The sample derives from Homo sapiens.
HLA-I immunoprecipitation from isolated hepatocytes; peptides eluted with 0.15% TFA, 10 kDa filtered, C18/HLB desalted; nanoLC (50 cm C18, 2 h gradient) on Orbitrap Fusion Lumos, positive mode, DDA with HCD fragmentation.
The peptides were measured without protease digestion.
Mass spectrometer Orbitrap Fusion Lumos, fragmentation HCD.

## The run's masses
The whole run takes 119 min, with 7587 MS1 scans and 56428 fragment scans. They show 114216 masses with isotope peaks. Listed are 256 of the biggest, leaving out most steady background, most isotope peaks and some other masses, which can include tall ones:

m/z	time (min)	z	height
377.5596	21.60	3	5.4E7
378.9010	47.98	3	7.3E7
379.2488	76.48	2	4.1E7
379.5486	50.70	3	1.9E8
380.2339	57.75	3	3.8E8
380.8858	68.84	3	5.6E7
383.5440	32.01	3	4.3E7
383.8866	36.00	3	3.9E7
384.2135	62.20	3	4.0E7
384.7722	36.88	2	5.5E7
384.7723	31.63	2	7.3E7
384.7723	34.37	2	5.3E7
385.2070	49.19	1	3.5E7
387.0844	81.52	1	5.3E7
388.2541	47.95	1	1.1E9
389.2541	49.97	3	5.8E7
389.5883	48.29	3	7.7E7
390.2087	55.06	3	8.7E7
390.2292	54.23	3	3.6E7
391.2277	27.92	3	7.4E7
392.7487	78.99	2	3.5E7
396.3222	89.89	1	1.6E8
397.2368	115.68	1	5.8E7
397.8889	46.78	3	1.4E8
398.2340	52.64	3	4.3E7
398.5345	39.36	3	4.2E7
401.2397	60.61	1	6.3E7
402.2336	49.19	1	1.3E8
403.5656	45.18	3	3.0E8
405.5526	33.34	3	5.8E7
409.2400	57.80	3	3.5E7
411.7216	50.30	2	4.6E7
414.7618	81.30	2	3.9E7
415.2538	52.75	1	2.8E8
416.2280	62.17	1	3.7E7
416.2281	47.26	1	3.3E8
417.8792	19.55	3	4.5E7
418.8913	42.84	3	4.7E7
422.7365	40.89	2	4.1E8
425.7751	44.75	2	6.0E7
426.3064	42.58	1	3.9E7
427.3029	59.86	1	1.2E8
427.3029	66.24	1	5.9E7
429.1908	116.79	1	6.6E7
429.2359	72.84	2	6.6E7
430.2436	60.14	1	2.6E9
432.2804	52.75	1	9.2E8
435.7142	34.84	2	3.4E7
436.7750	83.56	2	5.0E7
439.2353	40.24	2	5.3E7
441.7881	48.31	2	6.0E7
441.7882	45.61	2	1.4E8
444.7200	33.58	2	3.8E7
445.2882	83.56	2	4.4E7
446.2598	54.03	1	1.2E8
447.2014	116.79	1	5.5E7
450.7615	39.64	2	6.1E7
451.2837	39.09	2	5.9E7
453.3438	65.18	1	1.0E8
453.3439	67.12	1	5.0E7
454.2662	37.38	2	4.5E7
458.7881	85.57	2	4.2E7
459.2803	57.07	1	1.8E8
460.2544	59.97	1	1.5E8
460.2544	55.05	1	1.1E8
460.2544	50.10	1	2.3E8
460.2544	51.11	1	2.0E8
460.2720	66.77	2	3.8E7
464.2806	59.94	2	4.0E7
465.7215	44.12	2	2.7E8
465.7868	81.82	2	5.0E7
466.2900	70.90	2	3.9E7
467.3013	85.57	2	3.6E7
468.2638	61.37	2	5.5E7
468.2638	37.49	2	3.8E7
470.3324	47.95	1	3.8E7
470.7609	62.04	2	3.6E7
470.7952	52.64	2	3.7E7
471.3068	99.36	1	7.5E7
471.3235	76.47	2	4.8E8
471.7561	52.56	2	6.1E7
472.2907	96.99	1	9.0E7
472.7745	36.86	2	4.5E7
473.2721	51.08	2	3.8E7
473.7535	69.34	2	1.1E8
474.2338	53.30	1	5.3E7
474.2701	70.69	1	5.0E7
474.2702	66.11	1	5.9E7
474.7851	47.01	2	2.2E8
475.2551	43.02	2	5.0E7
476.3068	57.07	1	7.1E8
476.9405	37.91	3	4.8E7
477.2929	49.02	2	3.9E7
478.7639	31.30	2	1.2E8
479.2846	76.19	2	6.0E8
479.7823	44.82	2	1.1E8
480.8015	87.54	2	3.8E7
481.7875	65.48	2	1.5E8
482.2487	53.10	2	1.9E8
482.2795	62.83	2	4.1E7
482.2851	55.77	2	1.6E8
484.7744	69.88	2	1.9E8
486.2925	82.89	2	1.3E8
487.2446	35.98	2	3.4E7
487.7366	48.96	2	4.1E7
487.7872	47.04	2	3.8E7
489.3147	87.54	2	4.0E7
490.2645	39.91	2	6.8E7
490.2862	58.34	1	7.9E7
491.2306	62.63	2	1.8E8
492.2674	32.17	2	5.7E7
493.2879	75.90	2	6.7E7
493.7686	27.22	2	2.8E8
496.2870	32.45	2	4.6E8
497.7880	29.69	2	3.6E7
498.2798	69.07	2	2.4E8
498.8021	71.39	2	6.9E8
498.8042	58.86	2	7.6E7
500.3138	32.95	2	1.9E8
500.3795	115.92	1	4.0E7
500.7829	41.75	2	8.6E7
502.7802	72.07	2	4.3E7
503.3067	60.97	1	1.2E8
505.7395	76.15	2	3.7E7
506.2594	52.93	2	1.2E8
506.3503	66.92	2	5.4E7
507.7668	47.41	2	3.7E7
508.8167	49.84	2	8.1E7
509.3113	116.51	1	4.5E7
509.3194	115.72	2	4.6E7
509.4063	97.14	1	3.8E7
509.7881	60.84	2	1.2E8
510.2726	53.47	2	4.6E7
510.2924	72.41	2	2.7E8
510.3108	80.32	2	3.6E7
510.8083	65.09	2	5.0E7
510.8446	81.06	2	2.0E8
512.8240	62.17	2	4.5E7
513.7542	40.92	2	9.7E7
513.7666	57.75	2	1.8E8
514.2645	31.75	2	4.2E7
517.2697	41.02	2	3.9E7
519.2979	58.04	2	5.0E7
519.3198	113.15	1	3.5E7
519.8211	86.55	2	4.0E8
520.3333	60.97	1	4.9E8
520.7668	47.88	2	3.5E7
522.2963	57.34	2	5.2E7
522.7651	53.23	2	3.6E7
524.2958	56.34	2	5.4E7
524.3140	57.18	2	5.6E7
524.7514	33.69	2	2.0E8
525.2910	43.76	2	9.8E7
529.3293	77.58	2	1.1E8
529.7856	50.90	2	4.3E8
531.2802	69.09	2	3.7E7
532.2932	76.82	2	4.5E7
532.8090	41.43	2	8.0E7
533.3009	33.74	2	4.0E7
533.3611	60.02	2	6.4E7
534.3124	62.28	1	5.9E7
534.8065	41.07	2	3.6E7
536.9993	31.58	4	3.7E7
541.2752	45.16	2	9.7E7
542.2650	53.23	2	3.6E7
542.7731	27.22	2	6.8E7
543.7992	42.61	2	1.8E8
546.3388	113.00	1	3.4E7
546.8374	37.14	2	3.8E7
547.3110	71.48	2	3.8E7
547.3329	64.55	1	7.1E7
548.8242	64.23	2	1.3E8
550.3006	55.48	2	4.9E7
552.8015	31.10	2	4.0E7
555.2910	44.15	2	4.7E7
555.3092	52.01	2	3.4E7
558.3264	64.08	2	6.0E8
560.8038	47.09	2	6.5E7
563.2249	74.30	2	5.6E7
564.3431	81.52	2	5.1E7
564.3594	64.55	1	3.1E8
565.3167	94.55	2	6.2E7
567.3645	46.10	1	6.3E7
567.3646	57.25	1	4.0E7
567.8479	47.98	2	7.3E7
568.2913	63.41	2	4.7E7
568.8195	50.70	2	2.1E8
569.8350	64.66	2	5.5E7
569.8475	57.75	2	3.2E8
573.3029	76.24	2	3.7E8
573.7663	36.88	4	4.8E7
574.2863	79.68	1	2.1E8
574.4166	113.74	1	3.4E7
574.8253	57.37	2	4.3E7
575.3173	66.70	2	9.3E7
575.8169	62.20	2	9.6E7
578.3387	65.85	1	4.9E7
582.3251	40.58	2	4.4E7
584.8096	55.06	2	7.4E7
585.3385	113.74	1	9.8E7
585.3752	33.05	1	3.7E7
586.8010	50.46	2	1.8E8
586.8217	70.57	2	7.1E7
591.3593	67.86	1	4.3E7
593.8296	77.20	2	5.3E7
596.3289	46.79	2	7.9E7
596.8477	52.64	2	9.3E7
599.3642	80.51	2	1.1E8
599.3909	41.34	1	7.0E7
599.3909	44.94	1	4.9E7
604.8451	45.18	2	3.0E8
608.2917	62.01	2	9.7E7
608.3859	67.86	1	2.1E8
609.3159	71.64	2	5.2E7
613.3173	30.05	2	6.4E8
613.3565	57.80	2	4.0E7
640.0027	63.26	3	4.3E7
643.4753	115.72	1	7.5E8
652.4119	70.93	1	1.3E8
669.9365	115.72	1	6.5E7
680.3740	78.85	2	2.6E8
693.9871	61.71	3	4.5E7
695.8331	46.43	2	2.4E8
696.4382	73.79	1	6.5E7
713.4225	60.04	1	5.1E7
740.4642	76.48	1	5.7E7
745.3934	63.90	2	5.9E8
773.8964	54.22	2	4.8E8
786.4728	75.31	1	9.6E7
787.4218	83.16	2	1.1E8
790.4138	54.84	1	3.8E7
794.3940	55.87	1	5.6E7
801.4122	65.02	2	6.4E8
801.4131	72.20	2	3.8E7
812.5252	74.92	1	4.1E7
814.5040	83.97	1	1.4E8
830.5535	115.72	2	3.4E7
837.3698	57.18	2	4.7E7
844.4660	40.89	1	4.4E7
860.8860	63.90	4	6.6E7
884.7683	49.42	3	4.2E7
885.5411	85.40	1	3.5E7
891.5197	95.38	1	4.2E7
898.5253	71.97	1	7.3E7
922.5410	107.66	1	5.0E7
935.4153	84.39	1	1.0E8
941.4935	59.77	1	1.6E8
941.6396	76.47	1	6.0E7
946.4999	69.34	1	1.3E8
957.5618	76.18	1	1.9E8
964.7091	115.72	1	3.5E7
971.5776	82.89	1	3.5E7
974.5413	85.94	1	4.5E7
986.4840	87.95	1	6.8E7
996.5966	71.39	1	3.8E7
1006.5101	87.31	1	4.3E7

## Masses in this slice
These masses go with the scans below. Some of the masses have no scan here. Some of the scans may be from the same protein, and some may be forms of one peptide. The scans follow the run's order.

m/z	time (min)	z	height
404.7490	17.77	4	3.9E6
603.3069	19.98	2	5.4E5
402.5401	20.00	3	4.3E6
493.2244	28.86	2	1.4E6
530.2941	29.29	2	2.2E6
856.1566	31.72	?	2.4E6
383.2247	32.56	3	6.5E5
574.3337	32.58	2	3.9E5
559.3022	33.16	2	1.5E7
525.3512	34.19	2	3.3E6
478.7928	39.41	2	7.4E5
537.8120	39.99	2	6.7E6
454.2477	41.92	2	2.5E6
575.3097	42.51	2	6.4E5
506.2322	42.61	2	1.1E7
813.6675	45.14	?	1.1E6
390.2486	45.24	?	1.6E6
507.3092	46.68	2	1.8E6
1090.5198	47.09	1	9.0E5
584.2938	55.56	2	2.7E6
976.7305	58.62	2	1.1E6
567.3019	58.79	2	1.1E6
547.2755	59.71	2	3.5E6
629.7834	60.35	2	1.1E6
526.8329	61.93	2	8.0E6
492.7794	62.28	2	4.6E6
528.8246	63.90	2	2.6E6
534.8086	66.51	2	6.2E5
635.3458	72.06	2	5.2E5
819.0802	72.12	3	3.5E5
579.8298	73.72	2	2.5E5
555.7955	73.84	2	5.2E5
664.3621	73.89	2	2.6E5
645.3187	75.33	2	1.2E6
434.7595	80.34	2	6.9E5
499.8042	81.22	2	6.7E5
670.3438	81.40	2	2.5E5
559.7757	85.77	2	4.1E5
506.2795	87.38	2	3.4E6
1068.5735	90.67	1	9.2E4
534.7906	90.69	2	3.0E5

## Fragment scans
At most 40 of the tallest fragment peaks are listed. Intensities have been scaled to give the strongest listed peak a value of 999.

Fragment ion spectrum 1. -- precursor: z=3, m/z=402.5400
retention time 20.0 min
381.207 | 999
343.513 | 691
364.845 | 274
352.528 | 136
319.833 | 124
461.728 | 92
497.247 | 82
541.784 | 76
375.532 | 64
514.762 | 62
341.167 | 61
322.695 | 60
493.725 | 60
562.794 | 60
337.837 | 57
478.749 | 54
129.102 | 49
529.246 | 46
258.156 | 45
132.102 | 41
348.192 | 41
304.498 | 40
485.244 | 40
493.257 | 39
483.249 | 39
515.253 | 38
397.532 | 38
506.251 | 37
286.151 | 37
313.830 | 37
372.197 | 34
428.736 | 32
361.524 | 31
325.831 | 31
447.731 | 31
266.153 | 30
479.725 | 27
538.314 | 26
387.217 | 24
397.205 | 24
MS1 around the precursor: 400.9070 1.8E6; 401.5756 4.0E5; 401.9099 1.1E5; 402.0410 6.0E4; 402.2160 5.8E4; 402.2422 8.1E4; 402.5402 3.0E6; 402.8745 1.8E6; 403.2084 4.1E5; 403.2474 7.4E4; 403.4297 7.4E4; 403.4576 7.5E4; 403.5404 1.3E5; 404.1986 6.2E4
Candidate: REM[+15.9949]ERREAL (0.90)
Assignments:
y1 +L: 132.102
y5++: 322.695
y6++ +E: 387.217
b2 +RE: 286.151
b7-NH3++: 493.725
b8-NH3++: 529.246
a2: 258.156
parent-CH4SO+++: 381.207

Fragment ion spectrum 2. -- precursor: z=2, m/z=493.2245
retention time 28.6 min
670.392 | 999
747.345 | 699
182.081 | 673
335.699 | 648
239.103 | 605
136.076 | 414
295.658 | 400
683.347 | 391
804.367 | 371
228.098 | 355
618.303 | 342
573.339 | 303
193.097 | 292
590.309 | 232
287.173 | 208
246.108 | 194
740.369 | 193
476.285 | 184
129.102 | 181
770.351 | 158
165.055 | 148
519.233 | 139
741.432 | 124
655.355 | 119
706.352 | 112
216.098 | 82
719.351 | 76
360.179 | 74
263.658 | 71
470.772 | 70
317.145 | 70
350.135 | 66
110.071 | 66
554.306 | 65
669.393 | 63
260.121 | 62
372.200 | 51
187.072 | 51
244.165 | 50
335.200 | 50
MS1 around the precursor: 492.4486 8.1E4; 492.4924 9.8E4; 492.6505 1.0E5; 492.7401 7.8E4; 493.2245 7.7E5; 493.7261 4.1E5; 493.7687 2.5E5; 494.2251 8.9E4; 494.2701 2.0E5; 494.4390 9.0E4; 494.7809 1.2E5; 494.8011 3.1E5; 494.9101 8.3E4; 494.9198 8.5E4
Candidate: SQRM[+15.9949]VEGY (0.99)
Assignments:
y1 +Y: 182.081
y2 +G: 239.103
y6: 770.351
b2 +SQ: 216.098
b3 +R: 372.200
b4 +M[+15.9949]: 519.233
b4++: 260.121
b5 +V: 618.303
b6 +E: 747.345
b7 +G: 804.367
y3-H2O: 350.135
y6-CH4SO: 706.352
b5-CH4SO: 554.306
b6-CH4SO: 683.347
b7-CH4SO: 740.369
a5: 590.309
a6: 719.351
imm(Y): 136.076

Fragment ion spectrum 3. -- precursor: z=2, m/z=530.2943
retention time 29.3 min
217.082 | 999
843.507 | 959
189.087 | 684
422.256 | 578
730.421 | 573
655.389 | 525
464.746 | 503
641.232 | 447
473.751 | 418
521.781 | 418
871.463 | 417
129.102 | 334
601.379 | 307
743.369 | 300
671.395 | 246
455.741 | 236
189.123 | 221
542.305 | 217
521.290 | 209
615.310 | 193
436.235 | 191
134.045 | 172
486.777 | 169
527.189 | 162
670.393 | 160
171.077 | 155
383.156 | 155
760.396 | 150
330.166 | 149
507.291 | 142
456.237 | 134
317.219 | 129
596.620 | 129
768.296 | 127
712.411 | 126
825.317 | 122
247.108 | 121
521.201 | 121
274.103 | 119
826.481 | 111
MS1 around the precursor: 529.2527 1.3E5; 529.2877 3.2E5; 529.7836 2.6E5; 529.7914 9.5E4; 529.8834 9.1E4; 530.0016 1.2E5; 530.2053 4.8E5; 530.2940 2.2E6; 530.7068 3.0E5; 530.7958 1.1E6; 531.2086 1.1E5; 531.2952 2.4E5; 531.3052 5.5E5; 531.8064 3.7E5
Candidate: SELERQKGL (0.99)
Assignments:
y2 +GL: 189.123
y3 +K: 317.219
y5 +RQ: 601.379
y6 +E: 730.421
y7 +L: 843.507
y7++: 422.256
y8++ +E: 486.777
b2 +SE: 217.082
b3 +L: 330.166
b5 +ER: 615.310
b6 +Q: 743.369
b7 +K: 871.463
b7++: 436.235
b8++ +G: 464.746
y6-H2O: 712.411
y7-NH3: 826.481
b8-H2O++: 455.741
b8-NH3++: 456.237
a2: 189.087
parent-H2O++: 521.290
parent-NH3++: 521.781
internal ERQK: 542.305

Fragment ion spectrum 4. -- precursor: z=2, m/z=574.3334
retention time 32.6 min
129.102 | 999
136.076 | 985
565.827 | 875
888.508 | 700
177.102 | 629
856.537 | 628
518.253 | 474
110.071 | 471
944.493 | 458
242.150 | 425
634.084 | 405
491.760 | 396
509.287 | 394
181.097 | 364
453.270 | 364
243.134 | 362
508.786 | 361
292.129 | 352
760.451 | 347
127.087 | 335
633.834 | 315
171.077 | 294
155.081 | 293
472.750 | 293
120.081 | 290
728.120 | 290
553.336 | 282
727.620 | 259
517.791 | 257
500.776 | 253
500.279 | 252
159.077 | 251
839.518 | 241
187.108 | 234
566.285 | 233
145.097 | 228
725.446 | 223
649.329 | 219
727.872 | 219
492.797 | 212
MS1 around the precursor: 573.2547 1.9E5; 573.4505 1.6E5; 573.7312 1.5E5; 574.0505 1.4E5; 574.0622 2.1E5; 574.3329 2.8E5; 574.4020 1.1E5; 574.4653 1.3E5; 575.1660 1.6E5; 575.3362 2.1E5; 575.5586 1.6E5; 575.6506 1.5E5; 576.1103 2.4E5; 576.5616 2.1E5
Candidate: YQKRIAQQL (0.99)
Assignments:
y7: 856.537
y8++ +Q: 492.797
b2 +YQ: 292.129
b6: 760.451
b7 +Q: 888.508
b8++ +Q: 508.786
y2-H2O: 242.150
y2-NH3: 243.134
y7-NH3: 839.518
imm(Y): 136.076
b8++ isotope: 509.287

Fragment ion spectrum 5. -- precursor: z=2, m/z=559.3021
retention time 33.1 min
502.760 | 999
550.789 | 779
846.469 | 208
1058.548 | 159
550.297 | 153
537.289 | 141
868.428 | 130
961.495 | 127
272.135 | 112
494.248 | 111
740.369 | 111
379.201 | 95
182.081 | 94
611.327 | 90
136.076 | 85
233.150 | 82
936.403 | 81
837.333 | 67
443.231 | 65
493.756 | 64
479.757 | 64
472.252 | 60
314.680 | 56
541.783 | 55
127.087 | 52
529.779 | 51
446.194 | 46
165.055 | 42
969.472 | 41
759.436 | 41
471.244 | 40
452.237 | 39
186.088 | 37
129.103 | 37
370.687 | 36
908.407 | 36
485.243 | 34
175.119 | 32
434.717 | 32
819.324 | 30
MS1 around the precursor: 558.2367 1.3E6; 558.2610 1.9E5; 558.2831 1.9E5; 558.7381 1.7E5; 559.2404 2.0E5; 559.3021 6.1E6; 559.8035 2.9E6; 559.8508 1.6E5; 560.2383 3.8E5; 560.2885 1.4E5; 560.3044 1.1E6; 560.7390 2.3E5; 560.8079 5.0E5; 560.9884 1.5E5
Candidate: RDSLREQTL (0.99)
Assignments:
y2 +TL: 233.150
y6: 759.436
y7 +S: 846.469
y8 +D: 961.495
b2 +RD: 272.135
b4 +SL: 472.252
b5++ +R: 314.680
b6++ +E: 379.201
b7++ +Q: 443.231
b8++ +T: 493.756
b5-NH3: 611.327
b6-NH3: 740.369
b6-NH3++: 370.687
b7-NH3: 868.428
b7-NH3++: 434.717
b8-NH3: 969.472
b8-NH3++: 485.243
parent-H2O++: 550.297
parent-NH3++: 550.789

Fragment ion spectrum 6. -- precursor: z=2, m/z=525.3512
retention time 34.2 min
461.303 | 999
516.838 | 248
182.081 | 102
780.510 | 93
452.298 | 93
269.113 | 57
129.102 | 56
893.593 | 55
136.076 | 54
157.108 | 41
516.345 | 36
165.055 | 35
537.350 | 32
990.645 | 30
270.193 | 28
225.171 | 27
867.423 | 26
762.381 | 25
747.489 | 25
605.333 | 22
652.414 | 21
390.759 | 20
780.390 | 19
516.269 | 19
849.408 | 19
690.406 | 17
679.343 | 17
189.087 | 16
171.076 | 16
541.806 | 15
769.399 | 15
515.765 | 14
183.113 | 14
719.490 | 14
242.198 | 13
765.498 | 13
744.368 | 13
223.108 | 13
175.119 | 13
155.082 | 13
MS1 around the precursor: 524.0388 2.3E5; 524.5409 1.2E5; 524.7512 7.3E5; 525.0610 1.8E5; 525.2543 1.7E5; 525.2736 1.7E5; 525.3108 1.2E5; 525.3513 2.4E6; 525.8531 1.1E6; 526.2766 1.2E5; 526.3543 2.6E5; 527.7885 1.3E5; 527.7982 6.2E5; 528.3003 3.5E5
Candidate: RLPVAPLRK (0.99)
Assignments:
y7: 780.510
y7++: 390.759
y8 +L: 893.593
b2 +RL: 270.193
b5 +PVA: 537.350
b7 +PL: 747.489
b8++ +R: 452.298
y1-H2O: 129.102
a2: 242.198
a7: 719.490
parent-H2O++: 516.345
parent-NH3++: 516.838

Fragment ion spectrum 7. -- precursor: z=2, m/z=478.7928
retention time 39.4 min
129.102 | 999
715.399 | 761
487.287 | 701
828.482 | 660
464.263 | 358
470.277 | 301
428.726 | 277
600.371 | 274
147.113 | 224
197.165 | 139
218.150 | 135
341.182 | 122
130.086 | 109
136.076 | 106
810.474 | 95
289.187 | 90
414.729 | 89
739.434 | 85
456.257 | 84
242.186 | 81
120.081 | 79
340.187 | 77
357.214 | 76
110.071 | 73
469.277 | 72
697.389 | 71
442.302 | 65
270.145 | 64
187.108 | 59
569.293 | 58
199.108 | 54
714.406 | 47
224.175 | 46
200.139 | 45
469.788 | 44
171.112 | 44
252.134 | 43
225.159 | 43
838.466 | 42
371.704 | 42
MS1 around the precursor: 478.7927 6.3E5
Candidate: KLDIPTAAK (0.99)
Assignments:
y1 +K: 147.113
y2 +A: 218.150
y3 +A: 289.187
y5 +PT: 487.287
y6 +I: 600.371
y7 +D: 715.399
y8 +L: 828.482
b2 +KL: 242.186
b3 +D: 357.214
b7: 739.434
b8 +A: 810.474
y1-H2O: 129.102
y1-NH3: 130.086
y2-H2O: 200.139
y4-NH3++: 187.108
y5-H2O: 469.277
y7-H2O: 697.389
b2-H2O: 224.175
b2-NH3: 225.159
b3-NH3: 340.187
parent-H2O++: 469.788
parent-NH3++: 470.277
internal PT-CO: 171.112
internal PT: 199.108
internal PTA-H2O: 252.134
internal PTA: 270.145
internal PTAA: 341.182

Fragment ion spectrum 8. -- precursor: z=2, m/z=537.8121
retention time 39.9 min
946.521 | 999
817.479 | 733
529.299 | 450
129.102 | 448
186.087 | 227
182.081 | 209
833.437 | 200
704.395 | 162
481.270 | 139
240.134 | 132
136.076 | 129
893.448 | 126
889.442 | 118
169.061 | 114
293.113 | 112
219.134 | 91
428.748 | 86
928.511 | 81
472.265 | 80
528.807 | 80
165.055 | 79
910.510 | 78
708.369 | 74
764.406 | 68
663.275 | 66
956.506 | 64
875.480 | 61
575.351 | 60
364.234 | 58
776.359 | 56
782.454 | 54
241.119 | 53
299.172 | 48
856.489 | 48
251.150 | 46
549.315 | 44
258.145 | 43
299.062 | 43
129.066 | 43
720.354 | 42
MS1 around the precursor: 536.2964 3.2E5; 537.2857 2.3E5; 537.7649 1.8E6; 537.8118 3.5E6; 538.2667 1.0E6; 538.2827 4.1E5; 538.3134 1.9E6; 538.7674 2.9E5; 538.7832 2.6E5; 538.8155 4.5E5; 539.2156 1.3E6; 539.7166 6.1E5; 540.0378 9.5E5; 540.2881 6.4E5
Candidate: KELERVTSL (0.99)
Assignments:
y2 +SL: 219.134
y5 +RVT: 575.351
y6 +E: 704.395
y7 +L: 817.479
y8 +E: 946.521
b2 +KE: 258.145
b7: 856.489
b7++: 428.748
b8++ +S: 472.265
y8-H2O: 928.511
b2-H2O: 240.134
b2-NH3: 241.119
parent-H2O++: 528.807
parent-NH3++: 529.299

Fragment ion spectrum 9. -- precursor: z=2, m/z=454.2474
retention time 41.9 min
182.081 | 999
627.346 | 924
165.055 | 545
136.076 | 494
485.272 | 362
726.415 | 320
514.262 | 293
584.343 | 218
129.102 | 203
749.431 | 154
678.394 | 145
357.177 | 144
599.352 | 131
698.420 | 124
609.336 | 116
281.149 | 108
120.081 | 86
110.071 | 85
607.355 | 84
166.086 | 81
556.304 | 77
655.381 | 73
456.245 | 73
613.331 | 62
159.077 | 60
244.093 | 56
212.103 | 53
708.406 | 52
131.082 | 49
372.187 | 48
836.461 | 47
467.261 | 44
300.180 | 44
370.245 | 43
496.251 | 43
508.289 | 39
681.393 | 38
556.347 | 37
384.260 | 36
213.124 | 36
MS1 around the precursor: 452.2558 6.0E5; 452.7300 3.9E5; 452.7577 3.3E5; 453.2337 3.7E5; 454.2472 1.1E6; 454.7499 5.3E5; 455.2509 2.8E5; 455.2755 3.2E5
Candidate: AAKGGELVY (0.99)
Assignments:
y1 +Y: 182.081
y2 +V: 281.149
b6: 514.262
b7 +L: 627.346
b8 +V: 726.415
b6-H2O: 496.251
b7-H2O: 609.336
b8-H2O: 708.406
a7: 599.352
a8: 698.420
internal GGE: 244.093
internal GGEL: 357.177
internal KGGE: 372.187
imm(Y): 136.076

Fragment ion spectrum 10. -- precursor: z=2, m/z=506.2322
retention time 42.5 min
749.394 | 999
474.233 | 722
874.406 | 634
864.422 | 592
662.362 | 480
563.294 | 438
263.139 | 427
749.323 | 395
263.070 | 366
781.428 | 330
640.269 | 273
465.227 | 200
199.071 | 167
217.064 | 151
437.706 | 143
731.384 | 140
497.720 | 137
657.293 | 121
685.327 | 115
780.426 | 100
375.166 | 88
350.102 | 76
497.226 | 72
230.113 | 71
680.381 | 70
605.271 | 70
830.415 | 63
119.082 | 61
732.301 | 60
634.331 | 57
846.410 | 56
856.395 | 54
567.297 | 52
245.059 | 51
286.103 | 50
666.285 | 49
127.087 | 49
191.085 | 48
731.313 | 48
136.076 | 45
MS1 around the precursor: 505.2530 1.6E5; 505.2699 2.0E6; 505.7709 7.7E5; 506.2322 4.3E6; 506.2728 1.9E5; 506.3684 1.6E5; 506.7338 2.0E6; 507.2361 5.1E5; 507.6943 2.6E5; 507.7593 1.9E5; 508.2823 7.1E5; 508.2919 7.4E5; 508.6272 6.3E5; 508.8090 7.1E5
Candidate: M[+15.9949]DSVRSGPF (0.99)
Assignments:
y2 +PF: 263.139
y5 +RSG: 563.294
y6 +V: 662.362
y7 +S: 749.394
y8 +D: 864.422
b2 +M[+15.9949]D: 263.070
b3 +S: 350.102
b5 +VR: 605.271
b7 +SG: 749.323
b7++: 375.166
y7-H2O: 731.384
y8-H2O: 846.410
b2-CH4SO: 199.071
b2-H2O: 245.059
b3-CH4SO: 286.103
b7-CH4SO: 685.327
b7-H2O: 731.313
b7-NH3: 732.301
parent-CH4SO++: 474.233
parent-H2O++: 497.226
parent-NH3++: 497.720

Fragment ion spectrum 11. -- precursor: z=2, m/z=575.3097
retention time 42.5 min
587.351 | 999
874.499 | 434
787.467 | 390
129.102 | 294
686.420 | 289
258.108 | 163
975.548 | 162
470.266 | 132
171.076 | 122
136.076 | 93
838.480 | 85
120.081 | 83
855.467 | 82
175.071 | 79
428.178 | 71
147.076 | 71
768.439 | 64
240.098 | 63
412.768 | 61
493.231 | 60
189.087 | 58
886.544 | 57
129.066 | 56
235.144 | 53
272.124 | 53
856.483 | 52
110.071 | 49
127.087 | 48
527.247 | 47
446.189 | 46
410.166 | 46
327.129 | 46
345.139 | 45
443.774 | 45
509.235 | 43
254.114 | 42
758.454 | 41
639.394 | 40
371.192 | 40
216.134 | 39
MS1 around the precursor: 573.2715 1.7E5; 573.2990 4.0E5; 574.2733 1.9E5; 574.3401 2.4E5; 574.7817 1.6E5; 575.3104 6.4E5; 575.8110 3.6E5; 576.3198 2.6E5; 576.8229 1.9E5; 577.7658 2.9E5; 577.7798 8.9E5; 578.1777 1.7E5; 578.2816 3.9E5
Candidate: SSTSTVPRITT (0.99)
Assignments:
y5: 587.351
y6 +V: 686.420
y7 +T: 787.467
y8 +S: 874.499
y9 +T: 975.548
b2 +SS: 175.071
y8-H2O: 856.483
b3-H2O: 258.108
b4-H2O: 345.139
b5-H2O: 446.189
a2: 147.076
internal ST-H2O: 171.076
internal ST: 189.087

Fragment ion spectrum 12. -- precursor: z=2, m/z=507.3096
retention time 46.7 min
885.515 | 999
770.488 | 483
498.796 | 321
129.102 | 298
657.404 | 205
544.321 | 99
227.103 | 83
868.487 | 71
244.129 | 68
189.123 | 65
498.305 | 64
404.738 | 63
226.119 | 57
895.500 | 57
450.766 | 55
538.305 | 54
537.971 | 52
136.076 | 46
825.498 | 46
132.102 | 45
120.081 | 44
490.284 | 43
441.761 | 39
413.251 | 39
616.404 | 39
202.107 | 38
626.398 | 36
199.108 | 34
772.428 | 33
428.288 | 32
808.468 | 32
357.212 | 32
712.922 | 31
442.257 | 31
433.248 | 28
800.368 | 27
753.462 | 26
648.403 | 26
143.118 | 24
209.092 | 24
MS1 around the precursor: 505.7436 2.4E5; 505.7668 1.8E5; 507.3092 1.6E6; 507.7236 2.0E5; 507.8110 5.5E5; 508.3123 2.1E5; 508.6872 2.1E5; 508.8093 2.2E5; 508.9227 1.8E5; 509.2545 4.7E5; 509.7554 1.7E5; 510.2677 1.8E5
Candidate: KDLLRAQGL (0.99)
Assignments:
y1 +L: 132.102
y2 +G: 189.123
y5 +RAQ: 544.321
y6 +L: 657.404
y7 +L: 770.488
y8 +D: 885.515
b2 +KD: 244.129
b3 +L: 357.212
b5 +LR: 626.398
b7 +AQ: 825.498
b7++: 413.251
b8++ +G: 441.761
y7-NH3: 753.462
y8-NH3: 868.487
b2-H2O: 226.119
b2-NH3: 227.103
b7-NH3: 808.468
b7-NH3++: 404.738
b8-NH3++: 433.248
parent-H2O++: 498.305
parent-NH3++: 498.796

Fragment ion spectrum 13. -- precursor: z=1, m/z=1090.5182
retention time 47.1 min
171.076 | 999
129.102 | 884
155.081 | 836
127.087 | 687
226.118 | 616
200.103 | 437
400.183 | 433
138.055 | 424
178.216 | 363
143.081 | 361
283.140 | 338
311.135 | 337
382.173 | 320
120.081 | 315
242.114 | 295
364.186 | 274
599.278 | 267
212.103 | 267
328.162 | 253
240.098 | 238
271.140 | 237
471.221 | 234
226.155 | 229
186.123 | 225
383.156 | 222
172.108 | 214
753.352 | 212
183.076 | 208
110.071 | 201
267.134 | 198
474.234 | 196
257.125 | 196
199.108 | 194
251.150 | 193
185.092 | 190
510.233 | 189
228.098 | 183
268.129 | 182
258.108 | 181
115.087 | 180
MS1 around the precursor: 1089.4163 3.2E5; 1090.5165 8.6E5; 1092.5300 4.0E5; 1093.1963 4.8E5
Candidate: AQAEAQQPTF (0.99)
Assignments:
y2 +TF: 267.134
y3 +P: 364.186
b2 +AQ: 200.103
b3 +A: 271.140
b4 +E: 400.183
b5 +A: 471.221
b6 +Q: 599.278
y4-H2O: 474.234
a2: 172.108
internal AQQ: 328.162
imm(F): 120.081

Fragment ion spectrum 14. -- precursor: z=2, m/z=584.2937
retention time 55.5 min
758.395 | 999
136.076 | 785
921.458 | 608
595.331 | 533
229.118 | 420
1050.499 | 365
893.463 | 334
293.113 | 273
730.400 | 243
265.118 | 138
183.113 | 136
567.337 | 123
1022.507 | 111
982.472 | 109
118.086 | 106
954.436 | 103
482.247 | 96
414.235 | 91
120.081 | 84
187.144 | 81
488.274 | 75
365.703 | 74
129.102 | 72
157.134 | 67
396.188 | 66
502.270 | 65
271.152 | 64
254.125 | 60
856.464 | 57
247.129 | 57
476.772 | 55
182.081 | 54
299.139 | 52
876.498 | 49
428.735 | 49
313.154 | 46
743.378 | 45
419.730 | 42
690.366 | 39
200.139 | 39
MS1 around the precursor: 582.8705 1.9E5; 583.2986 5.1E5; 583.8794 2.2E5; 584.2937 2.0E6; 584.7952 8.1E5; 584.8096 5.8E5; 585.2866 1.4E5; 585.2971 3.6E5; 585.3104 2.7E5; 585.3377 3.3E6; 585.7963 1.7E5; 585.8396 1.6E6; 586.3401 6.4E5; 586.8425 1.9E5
Candidate: NRPNLYYEV (0.99)
Assignments:
y1 +V: 118.086
y2 +E: 247.129
b2 +NR: 271.152
b4 +PN: 482.247
b5 +L: 595.331
b6 +Y: 758.395
b7 +Y: 921.458
b8 +E: 1050.499
y2-H2O: 229.118
b2-NH3: 254.125
a5: 567.337
a6: 730.400
a7: 893.463
a8: 1022.507
internal YE-CO: 265.118
internal YE: 293.113
imm(Y): 136.076

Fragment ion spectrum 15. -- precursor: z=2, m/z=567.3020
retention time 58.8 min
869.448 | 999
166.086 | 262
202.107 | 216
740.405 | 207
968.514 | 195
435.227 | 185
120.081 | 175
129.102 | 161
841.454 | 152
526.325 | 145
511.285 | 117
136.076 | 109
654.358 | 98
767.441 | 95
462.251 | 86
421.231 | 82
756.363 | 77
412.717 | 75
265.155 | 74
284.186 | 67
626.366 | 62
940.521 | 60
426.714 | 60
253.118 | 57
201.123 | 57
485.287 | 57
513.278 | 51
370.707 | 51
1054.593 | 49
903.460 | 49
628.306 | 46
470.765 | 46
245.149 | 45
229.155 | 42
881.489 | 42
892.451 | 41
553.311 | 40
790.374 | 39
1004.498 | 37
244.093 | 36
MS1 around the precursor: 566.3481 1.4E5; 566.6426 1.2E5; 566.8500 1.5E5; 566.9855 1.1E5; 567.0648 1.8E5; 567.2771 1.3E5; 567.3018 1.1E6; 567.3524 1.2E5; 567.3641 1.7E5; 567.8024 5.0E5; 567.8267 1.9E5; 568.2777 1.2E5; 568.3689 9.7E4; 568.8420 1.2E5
Candidate: LQRDLNEVF (0.99)
Assignments:
y1 +F: 166.086
y2 +V: 265.155
y7: 892.451
b4: 513.278
b5 +L: 626.366
b6 +N: 740.405
b6++: 370.707
b7 +E: 869.448
b7++: 435.227
b8 +V: 968.514
b7-NH3++: 426.714
a7: 841.454
a8: 940.521
internal NE: 244.093
imm(F): 120.081

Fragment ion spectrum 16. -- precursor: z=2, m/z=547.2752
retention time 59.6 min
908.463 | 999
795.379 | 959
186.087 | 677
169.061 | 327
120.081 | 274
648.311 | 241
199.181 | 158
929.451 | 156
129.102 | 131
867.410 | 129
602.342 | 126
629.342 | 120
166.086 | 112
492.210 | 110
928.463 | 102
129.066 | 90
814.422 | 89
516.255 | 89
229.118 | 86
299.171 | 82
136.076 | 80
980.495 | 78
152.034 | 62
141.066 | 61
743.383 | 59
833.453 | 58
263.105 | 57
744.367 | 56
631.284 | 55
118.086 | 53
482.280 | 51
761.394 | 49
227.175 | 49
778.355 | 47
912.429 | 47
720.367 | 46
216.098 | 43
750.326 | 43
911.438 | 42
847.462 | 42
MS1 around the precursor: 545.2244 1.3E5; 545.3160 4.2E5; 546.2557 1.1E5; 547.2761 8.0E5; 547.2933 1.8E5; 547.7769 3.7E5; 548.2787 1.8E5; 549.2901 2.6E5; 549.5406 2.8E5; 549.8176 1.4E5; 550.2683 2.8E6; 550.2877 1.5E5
Candidate: GQIFRPDNF (0.50); else GQLFRPDNF (0.50)
Assignments, taking the likeliest candidate:
y1 +F: 166.086
y4 +PDN: 492.210
y5 +R: 648.311
y6 +F: 795.379
y7 +I: 908.463
b2 +GQ: 186.087
b3 +I: 299.171
b5 +FR: 602.342
b7 +PD: 814.422
b8 +N: 928.463
y2-NH3: 263.105
y5-NH3: 631.284
y6-NH3: 778.355
b2-NH3: 169.061
b8-NH3: 911.438
internal FRPD: 516.255
imm(F): 120.081

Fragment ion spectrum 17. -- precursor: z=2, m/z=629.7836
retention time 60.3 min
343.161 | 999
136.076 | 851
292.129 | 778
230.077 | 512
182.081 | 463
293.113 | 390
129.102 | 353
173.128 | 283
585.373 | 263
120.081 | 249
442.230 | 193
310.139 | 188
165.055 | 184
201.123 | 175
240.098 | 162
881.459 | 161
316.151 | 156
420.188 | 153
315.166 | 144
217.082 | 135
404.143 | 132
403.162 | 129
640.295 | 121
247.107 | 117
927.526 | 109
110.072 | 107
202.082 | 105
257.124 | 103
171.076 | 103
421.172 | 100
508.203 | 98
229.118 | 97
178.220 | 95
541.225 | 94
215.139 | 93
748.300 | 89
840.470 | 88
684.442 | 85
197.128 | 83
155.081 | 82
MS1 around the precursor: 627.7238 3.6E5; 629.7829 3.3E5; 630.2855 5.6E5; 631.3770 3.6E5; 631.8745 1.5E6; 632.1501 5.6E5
Candidate: NDLVSEYQQY (0.99)
Assignments:
y1 +Y: 182.081
y2 +Q: 310.139
b2 +ND: 230.077
b3 +L: 343.161
b4 +V: 442.230
y2-H2O: 292.129
y2-NH3: 293.113
y3-H2O: 420.188
y3-NH3: 421.172
b6-H2O: 640.295
a2: 202.082
a3: 315.166
internal DL-CO: 201.123
internal SE: 217.082
internal DL: 229.118
internal QQ: 257.124
internal VSE: 316.151
internal SEYQ: 508.203
imm(Y): 136.076

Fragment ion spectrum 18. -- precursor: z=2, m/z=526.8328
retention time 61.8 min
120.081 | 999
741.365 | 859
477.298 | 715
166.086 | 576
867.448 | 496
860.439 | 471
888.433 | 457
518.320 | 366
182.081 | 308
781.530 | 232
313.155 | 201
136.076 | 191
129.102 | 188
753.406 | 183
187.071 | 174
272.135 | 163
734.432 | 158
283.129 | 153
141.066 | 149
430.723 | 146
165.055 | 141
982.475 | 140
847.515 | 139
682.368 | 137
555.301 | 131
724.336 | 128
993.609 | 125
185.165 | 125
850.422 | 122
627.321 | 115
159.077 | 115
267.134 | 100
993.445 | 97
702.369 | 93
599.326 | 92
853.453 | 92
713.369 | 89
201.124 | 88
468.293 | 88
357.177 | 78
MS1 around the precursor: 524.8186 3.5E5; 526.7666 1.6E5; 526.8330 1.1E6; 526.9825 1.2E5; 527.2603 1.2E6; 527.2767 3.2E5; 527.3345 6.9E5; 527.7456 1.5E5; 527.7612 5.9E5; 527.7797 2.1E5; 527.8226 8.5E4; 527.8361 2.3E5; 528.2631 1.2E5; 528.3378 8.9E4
Candidate: RDLPRLLAV (0.90)
Assignments:
y7: 781.530
b2 +RD: 272.135
b8++: 468.293
b6-NH3: 734.432
b7-NH3: 847.515
parent-NH3++: 518.320
Looks chimeric with: ADNARVNFF (2+, m/z 527.26): y1 166.086, b2 187.071, y2 313.155, b6 627.321, y5 682.368, b7 741.365, y6 753.406, y7 867.448, b8 888.433, y8 982.475

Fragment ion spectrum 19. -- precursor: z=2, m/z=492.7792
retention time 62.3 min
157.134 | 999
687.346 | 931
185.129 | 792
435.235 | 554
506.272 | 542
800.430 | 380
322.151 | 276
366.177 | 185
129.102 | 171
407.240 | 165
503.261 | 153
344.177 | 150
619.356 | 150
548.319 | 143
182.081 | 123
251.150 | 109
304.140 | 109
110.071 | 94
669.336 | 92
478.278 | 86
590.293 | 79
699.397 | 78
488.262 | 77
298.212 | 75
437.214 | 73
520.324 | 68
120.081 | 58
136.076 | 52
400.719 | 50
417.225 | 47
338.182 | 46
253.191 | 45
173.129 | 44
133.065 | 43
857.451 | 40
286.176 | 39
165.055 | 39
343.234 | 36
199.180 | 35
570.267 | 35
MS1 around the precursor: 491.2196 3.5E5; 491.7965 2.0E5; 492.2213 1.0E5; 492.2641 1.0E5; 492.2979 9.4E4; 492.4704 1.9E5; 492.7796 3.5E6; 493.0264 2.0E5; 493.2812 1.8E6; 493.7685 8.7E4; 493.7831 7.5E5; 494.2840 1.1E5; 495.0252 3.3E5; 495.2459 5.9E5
Candidate: AIIPSHLAY (0.99)
Assignments:
y1 +Y: 182.081
y4 +HLA: 503.261
y5 +S: 590.293
y6 +P: 687.346
y6++: 344.177
y7 +I: 800.430
y7++: 400.719
b2 +AI: 185.129
b3 +I: 298.212
b6 +PSH: 619.356
y6-H2O: 669.336
a2: 157.134
internal HL: 251.150
internal PSH-H2O: 304.140
internal PSH: 322.151
internal SHL: 338.182
internal IPSH: 435.235
internal PSHLA: 506.272
imm(H): 110.071
imm(Y): 136.076

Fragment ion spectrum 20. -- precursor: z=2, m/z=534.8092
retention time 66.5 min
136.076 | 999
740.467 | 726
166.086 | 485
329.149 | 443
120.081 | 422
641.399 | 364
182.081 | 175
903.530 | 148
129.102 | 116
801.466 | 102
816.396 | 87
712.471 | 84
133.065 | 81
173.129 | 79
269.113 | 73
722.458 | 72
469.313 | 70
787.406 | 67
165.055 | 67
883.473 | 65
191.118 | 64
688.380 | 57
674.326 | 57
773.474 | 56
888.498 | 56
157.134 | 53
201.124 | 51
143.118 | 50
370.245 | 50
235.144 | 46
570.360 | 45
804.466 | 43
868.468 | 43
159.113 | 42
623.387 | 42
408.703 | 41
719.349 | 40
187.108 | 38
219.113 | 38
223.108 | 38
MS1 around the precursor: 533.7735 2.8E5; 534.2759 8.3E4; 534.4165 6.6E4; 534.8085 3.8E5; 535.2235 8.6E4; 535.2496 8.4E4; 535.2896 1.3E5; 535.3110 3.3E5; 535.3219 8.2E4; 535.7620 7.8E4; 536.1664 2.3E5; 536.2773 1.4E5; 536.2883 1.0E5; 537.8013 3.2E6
Candidate: KQIVTAVYF (0.99)
Assignments:
y1 +F: 166.086
y2 +Y: 329.149
b3 +KQI: 370.245
b4 +V: 469.313
b5 +T: 570.360
b6 +A: 641.399
b7 +V: 740.467
b8 +Y: 903.530
b6-H2O: 623.387
b7-H2O: 722.458
a7: 712.471
internal VT-CO: 173.129
internal VT: 201.124
imm(F): 120.081
imm(Y): 136.076
Looks chimeric with: SVMRLTISY (2+, m/z 535.29): y1 182.081, b2 187.108, y2 269.113, b6 688.380, b7 801.466, y7 883.473, b8 888.498

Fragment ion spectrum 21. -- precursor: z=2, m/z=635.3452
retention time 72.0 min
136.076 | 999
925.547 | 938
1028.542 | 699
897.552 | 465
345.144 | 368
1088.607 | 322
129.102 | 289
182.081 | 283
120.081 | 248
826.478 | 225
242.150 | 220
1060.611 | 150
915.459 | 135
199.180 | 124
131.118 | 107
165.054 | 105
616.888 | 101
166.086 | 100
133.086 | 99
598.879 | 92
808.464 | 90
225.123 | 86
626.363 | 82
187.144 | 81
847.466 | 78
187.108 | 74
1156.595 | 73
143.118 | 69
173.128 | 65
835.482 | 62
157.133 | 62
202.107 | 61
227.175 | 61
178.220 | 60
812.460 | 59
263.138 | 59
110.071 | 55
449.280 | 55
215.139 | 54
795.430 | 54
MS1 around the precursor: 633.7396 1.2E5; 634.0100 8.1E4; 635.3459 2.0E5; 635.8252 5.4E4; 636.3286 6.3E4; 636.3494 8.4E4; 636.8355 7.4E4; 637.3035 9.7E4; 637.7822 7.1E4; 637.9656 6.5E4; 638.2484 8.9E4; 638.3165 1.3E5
Candidate: LQLDRISVYY (0.99)
Assignments:
y1 +Y: 182.081
y2 +Y: 345.144
y7: 915.459
y8 +L: 1028.542
y9 +Q: 1156.595
b2 +LQ: 242.150
b5 +LDR: 626.363
b7 +IS: 826.478
b8 +V: 925.547
b9 +Y: 1088.607
b2-NH3: 225.123
b7-H2O: 808.464
a8: 897.552
a9: 1060.611
internal SV: 187.108
internal VY: 263.138
imm(Y): 136.076

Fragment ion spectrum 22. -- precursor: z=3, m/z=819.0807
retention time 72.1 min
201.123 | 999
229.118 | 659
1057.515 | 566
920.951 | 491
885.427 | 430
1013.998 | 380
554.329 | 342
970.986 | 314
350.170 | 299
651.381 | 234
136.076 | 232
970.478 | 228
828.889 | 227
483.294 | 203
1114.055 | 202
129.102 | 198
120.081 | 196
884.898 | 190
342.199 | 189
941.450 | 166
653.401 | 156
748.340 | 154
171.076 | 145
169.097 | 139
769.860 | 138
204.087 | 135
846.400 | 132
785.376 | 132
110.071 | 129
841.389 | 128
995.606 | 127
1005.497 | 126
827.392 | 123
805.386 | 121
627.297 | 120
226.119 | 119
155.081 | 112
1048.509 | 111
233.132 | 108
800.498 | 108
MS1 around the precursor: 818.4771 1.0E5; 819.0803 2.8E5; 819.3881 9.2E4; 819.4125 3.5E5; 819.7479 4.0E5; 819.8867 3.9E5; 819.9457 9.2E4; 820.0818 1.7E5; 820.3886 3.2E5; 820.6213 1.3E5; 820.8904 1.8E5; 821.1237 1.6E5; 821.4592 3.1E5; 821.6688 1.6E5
Candidate: DLLSSVALSGTNHEHDQPAHLTL (0.99)
Assignments:
y4: 483.294
y5 +A: 554.329
y6 +P: 651.381
y14++: 785.376
y15++ +S: 828.889
y16++ +L: 885.427
y17++ +A: 920.951
y18++ +V: 970.478
y19++ +S: 1013.998
y20++ +S: 1057.515
y21++ +L: 1114.055
b2 +DL: 229.118
b3 +L: 342.199
y13-NH3++: 748.340
y19-NH3++: 1005.497
y20-H2O++: 1048.509
a2: 201.123
internal PA: 169.097
internal QP: 226.119
imm(H): 110.071
y18++ isotope: 970.986

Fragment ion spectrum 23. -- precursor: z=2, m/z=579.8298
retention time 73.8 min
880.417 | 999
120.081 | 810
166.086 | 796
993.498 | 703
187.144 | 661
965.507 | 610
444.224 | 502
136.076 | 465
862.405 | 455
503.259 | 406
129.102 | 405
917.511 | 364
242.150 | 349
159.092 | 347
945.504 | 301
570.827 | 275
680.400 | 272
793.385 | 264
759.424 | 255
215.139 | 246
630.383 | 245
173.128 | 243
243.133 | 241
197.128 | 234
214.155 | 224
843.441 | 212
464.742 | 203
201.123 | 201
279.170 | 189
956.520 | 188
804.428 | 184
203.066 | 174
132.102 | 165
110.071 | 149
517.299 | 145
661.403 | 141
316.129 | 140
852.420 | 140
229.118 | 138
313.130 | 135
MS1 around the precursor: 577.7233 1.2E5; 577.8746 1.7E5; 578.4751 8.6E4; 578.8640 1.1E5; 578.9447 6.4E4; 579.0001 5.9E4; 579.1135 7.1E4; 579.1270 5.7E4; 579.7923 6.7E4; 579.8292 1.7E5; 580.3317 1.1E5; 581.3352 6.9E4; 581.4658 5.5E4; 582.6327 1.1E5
Candidate: QITLWGSLAAV (0.60)
Assignments:
y6: 517.299
y9 +TLW: 917.511
b2 +QI: 242.150
a2: 214.155
parent-H2O++: 570.827
imm(W): 159.092

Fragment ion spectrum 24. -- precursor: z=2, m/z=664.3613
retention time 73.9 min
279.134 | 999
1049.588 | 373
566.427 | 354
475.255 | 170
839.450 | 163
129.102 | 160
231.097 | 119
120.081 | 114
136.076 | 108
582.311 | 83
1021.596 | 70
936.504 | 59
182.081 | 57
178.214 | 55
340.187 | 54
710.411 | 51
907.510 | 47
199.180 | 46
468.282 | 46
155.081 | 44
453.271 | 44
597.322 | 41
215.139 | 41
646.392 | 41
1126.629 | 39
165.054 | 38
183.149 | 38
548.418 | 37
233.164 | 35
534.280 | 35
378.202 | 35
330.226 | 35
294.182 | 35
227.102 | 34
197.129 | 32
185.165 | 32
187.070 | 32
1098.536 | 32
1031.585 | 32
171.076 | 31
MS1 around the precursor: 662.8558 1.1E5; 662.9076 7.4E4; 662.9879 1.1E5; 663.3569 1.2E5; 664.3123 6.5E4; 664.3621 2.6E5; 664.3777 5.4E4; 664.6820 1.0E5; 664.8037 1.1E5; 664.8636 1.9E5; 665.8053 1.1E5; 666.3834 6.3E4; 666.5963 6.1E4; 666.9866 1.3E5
Candidate: KEPELLEPIPY (0.99)
Assignments:
y1 +Y: 182.081
y2 +P: 279.134
b5: 597.322
b6 +L: 710.411
b7 +E: 839.450
b8 +P: 936.504
b9 +I: 1049.588
b9-H2O: 1031.585
a9: 1021.596
internal EP: 227.102
internal PEL: 340.187
internal PELL: 453.271
internal PELLE: 582.311
imm(Y): 136.076

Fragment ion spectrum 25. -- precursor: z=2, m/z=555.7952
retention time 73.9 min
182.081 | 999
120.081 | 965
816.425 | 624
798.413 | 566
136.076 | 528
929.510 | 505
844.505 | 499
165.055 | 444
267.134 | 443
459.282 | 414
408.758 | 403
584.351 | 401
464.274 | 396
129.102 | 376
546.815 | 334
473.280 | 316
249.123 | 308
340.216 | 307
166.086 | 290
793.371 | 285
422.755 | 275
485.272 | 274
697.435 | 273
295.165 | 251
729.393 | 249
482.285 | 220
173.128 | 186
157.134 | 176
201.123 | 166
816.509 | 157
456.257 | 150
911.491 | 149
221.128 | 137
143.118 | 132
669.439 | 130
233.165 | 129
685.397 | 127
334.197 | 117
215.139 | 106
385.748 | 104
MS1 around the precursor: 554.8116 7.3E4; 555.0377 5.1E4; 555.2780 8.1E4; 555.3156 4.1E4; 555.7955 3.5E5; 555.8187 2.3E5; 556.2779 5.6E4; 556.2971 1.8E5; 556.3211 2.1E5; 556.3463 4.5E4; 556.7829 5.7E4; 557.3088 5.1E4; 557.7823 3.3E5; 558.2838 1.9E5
Candidate: KLQDPFSLY (0.99)
Assignments:
y1 +Y: 182.081
y2 +L: 295.165
b4: 485.272
b6 +PF: 729.393
b7 +S: 816.425
b8 +L: 929.510
b7-H2O: 798.413
b8-H2O: 911.491
b8-H2O++: 456.257
internal SL-CO: 173.128
internal SL: 201.123
imm(F): 120.081
imm(Y): 136.076

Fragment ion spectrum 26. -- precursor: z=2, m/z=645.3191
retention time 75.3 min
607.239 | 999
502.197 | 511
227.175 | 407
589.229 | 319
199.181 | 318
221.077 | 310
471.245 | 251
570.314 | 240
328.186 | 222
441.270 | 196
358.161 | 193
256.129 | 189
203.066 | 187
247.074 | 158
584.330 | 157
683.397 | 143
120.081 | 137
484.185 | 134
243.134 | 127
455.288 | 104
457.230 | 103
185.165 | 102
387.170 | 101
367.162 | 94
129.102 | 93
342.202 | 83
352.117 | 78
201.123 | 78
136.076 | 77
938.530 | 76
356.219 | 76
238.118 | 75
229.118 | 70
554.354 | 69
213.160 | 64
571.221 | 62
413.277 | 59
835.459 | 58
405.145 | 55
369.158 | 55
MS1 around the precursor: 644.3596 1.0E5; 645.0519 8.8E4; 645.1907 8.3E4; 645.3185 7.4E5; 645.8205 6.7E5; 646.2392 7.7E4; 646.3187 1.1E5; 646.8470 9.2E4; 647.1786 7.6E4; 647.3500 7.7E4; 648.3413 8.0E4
Candidate: ILVDLEPGTMDS (0.99)
Assignments:
y2 +DS: 221.077
y3 +M: 352.117
y6 +PGT: 607.239
b2 +IL: 227.175
b4 +VD: 441.270
b5 +L: 554.354
b6 +E: 683.397
y2-H2O: 203.066
y6-H2O: 589.229
a2: 199.181
a4: 413.277
internal LV-CO: 185.165
internal DL-CO: 201.123
internal LV: 213.160
internal DL: 229.118
internal PGT-H2O: 238.118
internal LE: 243.134
internal MD: 247.074
internal PGT: 256.129
internal LVD: 328.186
internal DLE: 358.161
internal PGTM: 387.170
internal GTMD: 405.145
internal VDLE: 457.230
internal PGTMD: 502.197

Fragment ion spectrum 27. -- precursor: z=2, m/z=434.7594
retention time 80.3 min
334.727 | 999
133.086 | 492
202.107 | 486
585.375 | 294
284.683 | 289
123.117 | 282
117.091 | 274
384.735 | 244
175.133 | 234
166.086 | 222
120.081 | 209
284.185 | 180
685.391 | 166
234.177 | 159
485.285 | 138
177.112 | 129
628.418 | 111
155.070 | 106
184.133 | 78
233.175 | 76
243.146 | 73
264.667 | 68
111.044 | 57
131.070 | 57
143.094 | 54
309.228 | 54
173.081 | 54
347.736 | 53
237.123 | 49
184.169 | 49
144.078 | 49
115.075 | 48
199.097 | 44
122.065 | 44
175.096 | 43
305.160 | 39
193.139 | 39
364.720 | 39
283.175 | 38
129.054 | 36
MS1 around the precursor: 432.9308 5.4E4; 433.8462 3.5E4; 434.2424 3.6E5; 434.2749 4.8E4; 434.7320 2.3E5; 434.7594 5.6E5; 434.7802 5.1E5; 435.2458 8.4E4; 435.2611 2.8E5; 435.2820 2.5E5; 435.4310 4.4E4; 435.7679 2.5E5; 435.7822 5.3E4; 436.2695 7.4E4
Candidate: no reliable match

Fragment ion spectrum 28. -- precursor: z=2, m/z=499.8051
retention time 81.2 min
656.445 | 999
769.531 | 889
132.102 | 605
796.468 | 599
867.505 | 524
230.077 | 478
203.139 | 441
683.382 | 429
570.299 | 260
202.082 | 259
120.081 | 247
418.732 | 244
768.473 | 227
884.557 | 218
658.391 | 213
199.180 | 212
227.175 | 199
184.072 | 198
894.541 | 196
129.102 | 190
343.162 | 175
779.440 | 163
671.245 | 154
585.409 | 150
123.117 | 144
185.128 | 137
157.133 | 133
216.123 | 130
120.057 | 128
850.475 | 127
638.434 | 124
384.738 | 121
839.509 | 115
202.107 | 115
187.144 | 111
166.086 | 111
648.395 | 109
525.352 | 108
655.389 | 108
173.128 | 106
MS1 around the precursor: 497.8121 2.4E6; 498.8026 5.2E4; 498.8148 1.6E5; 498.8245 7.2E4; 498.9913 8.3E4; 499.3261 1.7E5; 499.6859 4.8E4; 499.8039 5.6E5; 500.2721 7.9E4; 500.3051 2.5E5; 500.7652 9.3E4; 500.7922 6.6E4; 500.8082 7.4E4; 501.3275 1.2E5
Candidate: NDLARILAL (0.99)
Assignments:
y1 +L: 132.102
y2 +A: 203.139
y5 +RIL: 585.409
y6 +A: 656.445
y7 +L: 769.531
y8 +D: 884.557
b2 +ND: 230.077
b3 +L: 343.162
b5 +AR: 570.299
b6 +I: 683.382
b7 +L: 796.468
b8 +A: 867.505
y2-H2O: 185.128
b7-NH3: 779.440
b8-NH3: 850.475
a2: 202.082
a6: 655.389
a7: 768.473
a8: 839.509
internal IL-CO: 199.180
internal IL: 227.175

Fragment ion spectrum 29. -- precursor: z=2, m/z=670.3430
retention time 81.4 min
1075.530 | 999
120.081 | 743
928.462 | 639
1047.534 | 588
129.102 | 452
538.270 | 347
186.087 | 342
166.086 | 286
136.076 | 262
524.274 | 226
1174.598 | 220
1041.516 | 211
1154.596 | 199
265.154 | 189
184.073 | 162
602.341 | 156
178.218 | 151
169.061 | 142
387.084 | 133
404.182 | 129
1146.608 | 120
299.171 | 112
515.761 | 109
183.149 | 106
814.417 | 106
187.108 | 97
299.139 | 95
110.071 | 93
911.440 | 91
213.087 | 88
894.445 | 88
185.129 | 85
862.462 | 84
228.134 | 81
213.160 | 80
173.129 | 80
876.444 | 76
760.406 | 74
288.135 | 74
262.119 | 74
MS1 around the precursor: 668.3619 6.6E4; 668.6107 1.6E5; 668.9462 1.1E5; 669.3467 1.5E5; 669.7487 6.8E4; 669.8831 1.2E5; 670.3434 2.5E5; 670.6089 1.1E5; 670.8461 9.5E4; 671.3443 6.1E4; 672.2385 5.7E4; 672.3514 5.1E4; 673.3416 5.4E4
Candidate: GQIFRPDNFVF (0.99)
Assignments:
y1 +F: 166.086
y2 +V: 265.154
y7: 894.445
y8 +F: 1041.516
y9 +I: 1154.596
b2 +GQ: 186.087
b3 +I: 299.171
b5 +FR: 602.341
b7 +PD: 814.417
b8 +N: 928.462
b9 +F: 1075.530
b9++: 538.270
b10 +V: 1174.598
y7-H2O: 876.444
b2-NH3: 169.061
b8-NH3: 911.440
a9: 1047.534
a10: 1146.608
internal PD: 213.087
internal NF: 262.119
imm(F): 120.081

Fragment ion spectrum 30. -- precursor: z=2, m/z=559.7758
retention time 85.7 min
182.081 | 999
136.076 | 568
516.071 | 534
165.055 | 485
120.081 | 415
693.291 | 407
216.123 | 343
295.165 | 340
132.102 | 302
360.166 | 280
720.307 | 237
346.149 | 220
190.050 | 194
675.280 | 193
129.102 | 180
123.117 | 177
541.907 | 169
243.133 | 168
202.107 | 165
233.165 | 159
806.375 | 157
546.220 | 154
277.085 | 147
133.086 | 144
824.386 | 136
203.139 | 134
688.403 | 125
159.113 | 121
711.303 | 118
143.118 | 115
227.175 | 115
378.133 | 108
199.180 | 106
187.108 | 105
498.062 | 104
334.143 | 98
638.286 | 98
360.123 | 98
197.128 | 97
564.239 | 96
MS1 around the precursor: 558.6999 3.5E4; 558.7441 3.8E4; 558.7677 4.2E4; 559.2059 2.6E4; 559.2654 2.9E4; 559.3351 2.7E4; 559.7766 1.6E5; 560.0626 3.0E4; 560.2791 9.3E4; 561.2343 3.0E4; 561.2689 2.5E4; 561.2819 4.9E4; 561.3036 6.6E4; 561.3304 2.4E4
Candidate: SVM[+15.9949]ETFLLY (0.99)
Assignments:
y1 +Y: 182.081
y2 +L: 295.165
b2 +SV: 187.108
b3 +M[+15.9949]: 334.143
b5 +ET: 564.239
b6 +F: 711.303
b7 +L: 824.386
b5-H2O: 546.220
b6-H2O: 693.291
b7-H2O: 806.375
a2: 159.113
internal LL-CO: 199.180
internal LL: 227.175
internal M[+15.9949]E: 277.085
internal M[+15.9949]ET-H2O: 360.123
internal M[+15.9949]ET: 378.133
imm(F): 120.081
imm(Y): 136.076

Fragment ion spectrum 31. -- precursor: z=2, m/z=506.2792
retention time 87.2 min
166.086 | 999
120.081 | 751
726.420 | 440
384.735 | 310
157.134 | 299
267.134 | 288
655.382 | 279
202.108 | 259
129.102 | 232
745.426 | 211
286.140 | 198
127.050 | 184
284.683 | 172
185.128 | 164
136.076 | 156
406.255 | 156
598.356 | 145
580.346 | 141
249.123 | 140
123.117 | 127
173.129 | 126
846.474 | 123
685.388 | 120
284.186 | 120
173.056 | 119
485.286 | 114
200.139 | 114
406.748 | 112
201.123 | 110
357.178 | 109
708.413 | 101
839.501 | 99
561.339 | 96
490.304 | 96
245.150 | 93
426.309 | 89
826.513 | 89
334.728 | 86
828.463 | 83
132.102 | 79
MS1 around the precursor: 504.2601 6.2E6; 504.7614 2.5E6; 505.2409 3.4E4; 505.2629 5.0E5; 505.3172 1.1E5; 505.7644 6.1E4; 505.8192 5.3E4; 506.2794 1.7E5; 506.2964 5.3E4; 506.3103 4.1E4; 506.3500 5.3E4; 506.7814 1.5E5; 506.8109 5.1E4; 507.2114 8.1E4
Candidate: GDLAKLFTF (0.99)
Assignments:
y1 +F: 166.086
y2 +T: 267.134
y5 +KLF: 655.382
y6 +A: 726.420
y7 +L: 839.501
b2 +GD: 173.056
b3 +L: 286.140
b4 +A: 357.178
b6 +KL: 598.356
b7 +F: 745.426
b8 +T: 846.474
y2-H2O: 249.123
y6-H2O: 708.413
b6-H2O: 580.346
b8-H2O: 828.463
internal LA-CO: 157.134
internal LA: 185.128
internal AK: 200.139
internal LAKL: 426.309
internal KLFT: 490.304
imm(F): 120.081

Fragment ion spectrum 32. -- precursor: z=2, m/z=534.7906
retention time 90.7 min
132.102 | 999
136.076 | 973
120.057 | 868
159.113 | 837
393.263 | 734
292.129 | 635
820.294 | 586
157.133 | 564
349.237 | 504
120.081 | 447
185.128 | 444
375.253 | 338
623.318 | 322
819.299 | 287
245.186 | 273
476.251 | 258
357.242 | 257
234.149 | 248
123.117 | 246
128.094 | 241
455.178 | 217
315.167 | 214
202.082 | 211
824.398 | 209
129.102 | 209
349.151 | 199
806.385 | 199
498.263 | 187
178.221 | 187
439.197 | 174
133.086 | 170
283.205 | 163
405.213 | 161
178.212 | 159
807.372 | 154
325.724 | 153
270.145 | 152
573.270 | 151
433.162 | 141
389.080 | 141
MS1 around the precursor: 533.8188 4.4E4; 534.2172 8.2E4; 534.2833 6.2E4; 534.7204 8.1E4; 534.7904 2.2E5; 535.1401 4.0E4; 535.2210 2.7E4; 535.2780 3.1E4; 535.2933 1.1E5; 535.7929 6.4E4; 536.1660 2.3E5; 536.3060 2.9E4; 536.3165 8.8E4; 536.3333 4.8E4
Candidate: ALYQFSNLL (0.99)
Assignments:
y1 +L: 132.102
y2 +L: 245.186
b2 +AL: 185.128
b4 +YQ: 476.251
b5 +F: 623.318
b7 +SN: 824.398
b7-H2O: 806.385
b7-NH3: 807.372
a2: 157.133
internal SNL: 315.167
internal FSN: 349.151
internal LYQ: 405.213
internal YQF: 439.197
imm(F): 120.081
imm(Y): 136.076

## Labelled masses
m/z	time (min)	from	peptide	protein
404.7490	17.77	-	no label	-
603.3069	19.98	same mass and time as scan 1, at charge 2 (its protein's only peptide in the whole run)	REM[+15.9949]ERREAL	CCDC6 (rests on one peptide)
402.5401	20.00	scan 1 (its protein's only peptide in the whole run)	REM[+15.9949]ERREAL	CCDC6 (rests on one peptide)
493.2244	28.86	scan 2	SQRM[+15.9949]VEGY	PLEC
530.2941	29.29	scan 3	SELERQKGL	PLEC
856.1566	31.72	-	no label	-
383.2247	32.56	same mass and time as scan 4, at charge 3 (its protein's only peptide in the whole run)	YQKRIAQQL	CHMP6 (rests on one peptide)
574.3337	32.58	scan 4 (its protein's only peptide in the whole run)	YQKRIAQQL	CHMP6 (rests on one peptide)
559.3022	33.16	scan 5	RDSLREQTL	IQSEC1
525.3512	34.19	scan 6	RLPVAPLRK	C1S
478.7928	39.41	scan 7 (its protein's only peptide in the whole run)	KLDIPTAAK	TCTN1 (rests on one peptide)
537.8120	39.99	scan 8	KELERVTSL	VPS50
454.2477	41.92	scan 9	AAKGGELVY	PLEC
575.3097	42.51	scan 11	SSTSTVPRITT	ETFDH
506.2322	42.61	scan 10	M[+15.9949]DSVRSGPF	TUBB (or a close relative)
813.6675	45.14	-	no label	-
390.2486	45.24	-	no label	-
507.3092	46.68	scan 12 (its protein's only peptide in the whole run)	KDLLRAQGL	KIF1B (rests on one peptide)
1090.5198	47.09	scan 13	AQAEAQQPTF	PLEC
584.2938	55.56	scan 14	NRPNLYYEV	RECQL
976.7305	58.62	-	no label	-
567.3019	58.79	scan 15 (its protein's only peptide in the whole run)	LQRDLNEVF	TENT4B (or a close relative) (rests on one peptide)
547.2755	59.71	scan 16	GQIFRPDNF (I or L uncertain)	TUBB (or a close relative)
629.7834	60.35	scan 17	NDLVSEYQQY	TUBB (or a close relative)
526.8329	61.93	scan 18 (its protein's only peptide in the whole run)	RDLPRLLAV	CDK5RAP1 (rests on one peptide)
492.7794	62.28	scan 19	AIIPSHLAY	FKBP11
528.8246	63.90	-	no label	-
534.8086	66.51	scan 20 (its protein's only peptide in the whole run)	KQIVTAVYF	SIK3 (rests on one peptide)
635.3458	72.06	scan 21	LQLDRISVYY	TUBB
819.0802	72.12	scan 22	DLLSSVALSGTNHEHDQPAHLTL	ETFDH
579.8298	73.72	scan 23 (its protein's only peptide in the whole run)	QITLWGSLAAV (uncertain)	PAG1, if the peptide is right (rests on one peptide)
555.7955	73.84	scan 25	KLQDPFSLY	SDHB
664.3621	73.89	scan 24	KEPELLEPIPY	RPL21
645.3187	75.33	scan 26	ILVDLEPGTMDS	TUBB (or a close relative)
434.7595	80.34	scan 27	no label	-
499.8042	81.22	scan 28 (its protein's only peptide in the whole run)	NDLARILAL	SCGN (rests on one peptide)
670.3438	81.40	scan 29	GQIFRPDNFVF	TUBB (or a close relative)
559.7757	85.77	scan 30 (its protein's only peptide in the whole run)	SVM[+15.9949]ETFLLY	MAP3K6 (rests on one peptide)
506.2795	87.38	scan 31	GDLAKLFTF	PLXND1
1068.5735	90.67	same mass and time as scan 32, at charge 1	ALYQFSNLL	PLXNB2
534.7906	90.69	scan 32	ALYQFSNLL	PLXNB2

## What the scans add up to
- Scans 2, 3, 9 and 13: 4 peptides of Plectin (PLEC, Q15149). These scans cover residues 305-312, 1274-1283, 2041-2049 and 3025-3033 of its 4684 residues.
- Scans 10, 16, 17, 21, 26 and 29: 6 peptides of Tubulin beta chain (TUBB, P07437). These scans cover residues 42-51, 64-92 and 416-425 of its 444 residues. 5 of the peptides could also come from a close relative.
- Scans 11 and 22: 2 peptides of Electron transfer flavoprotein-ubiquinone oxidoreductase, mitochondrial (ETFDH, Q16134). These scans cover residues 34-44 and 517-539 of its 617 residues.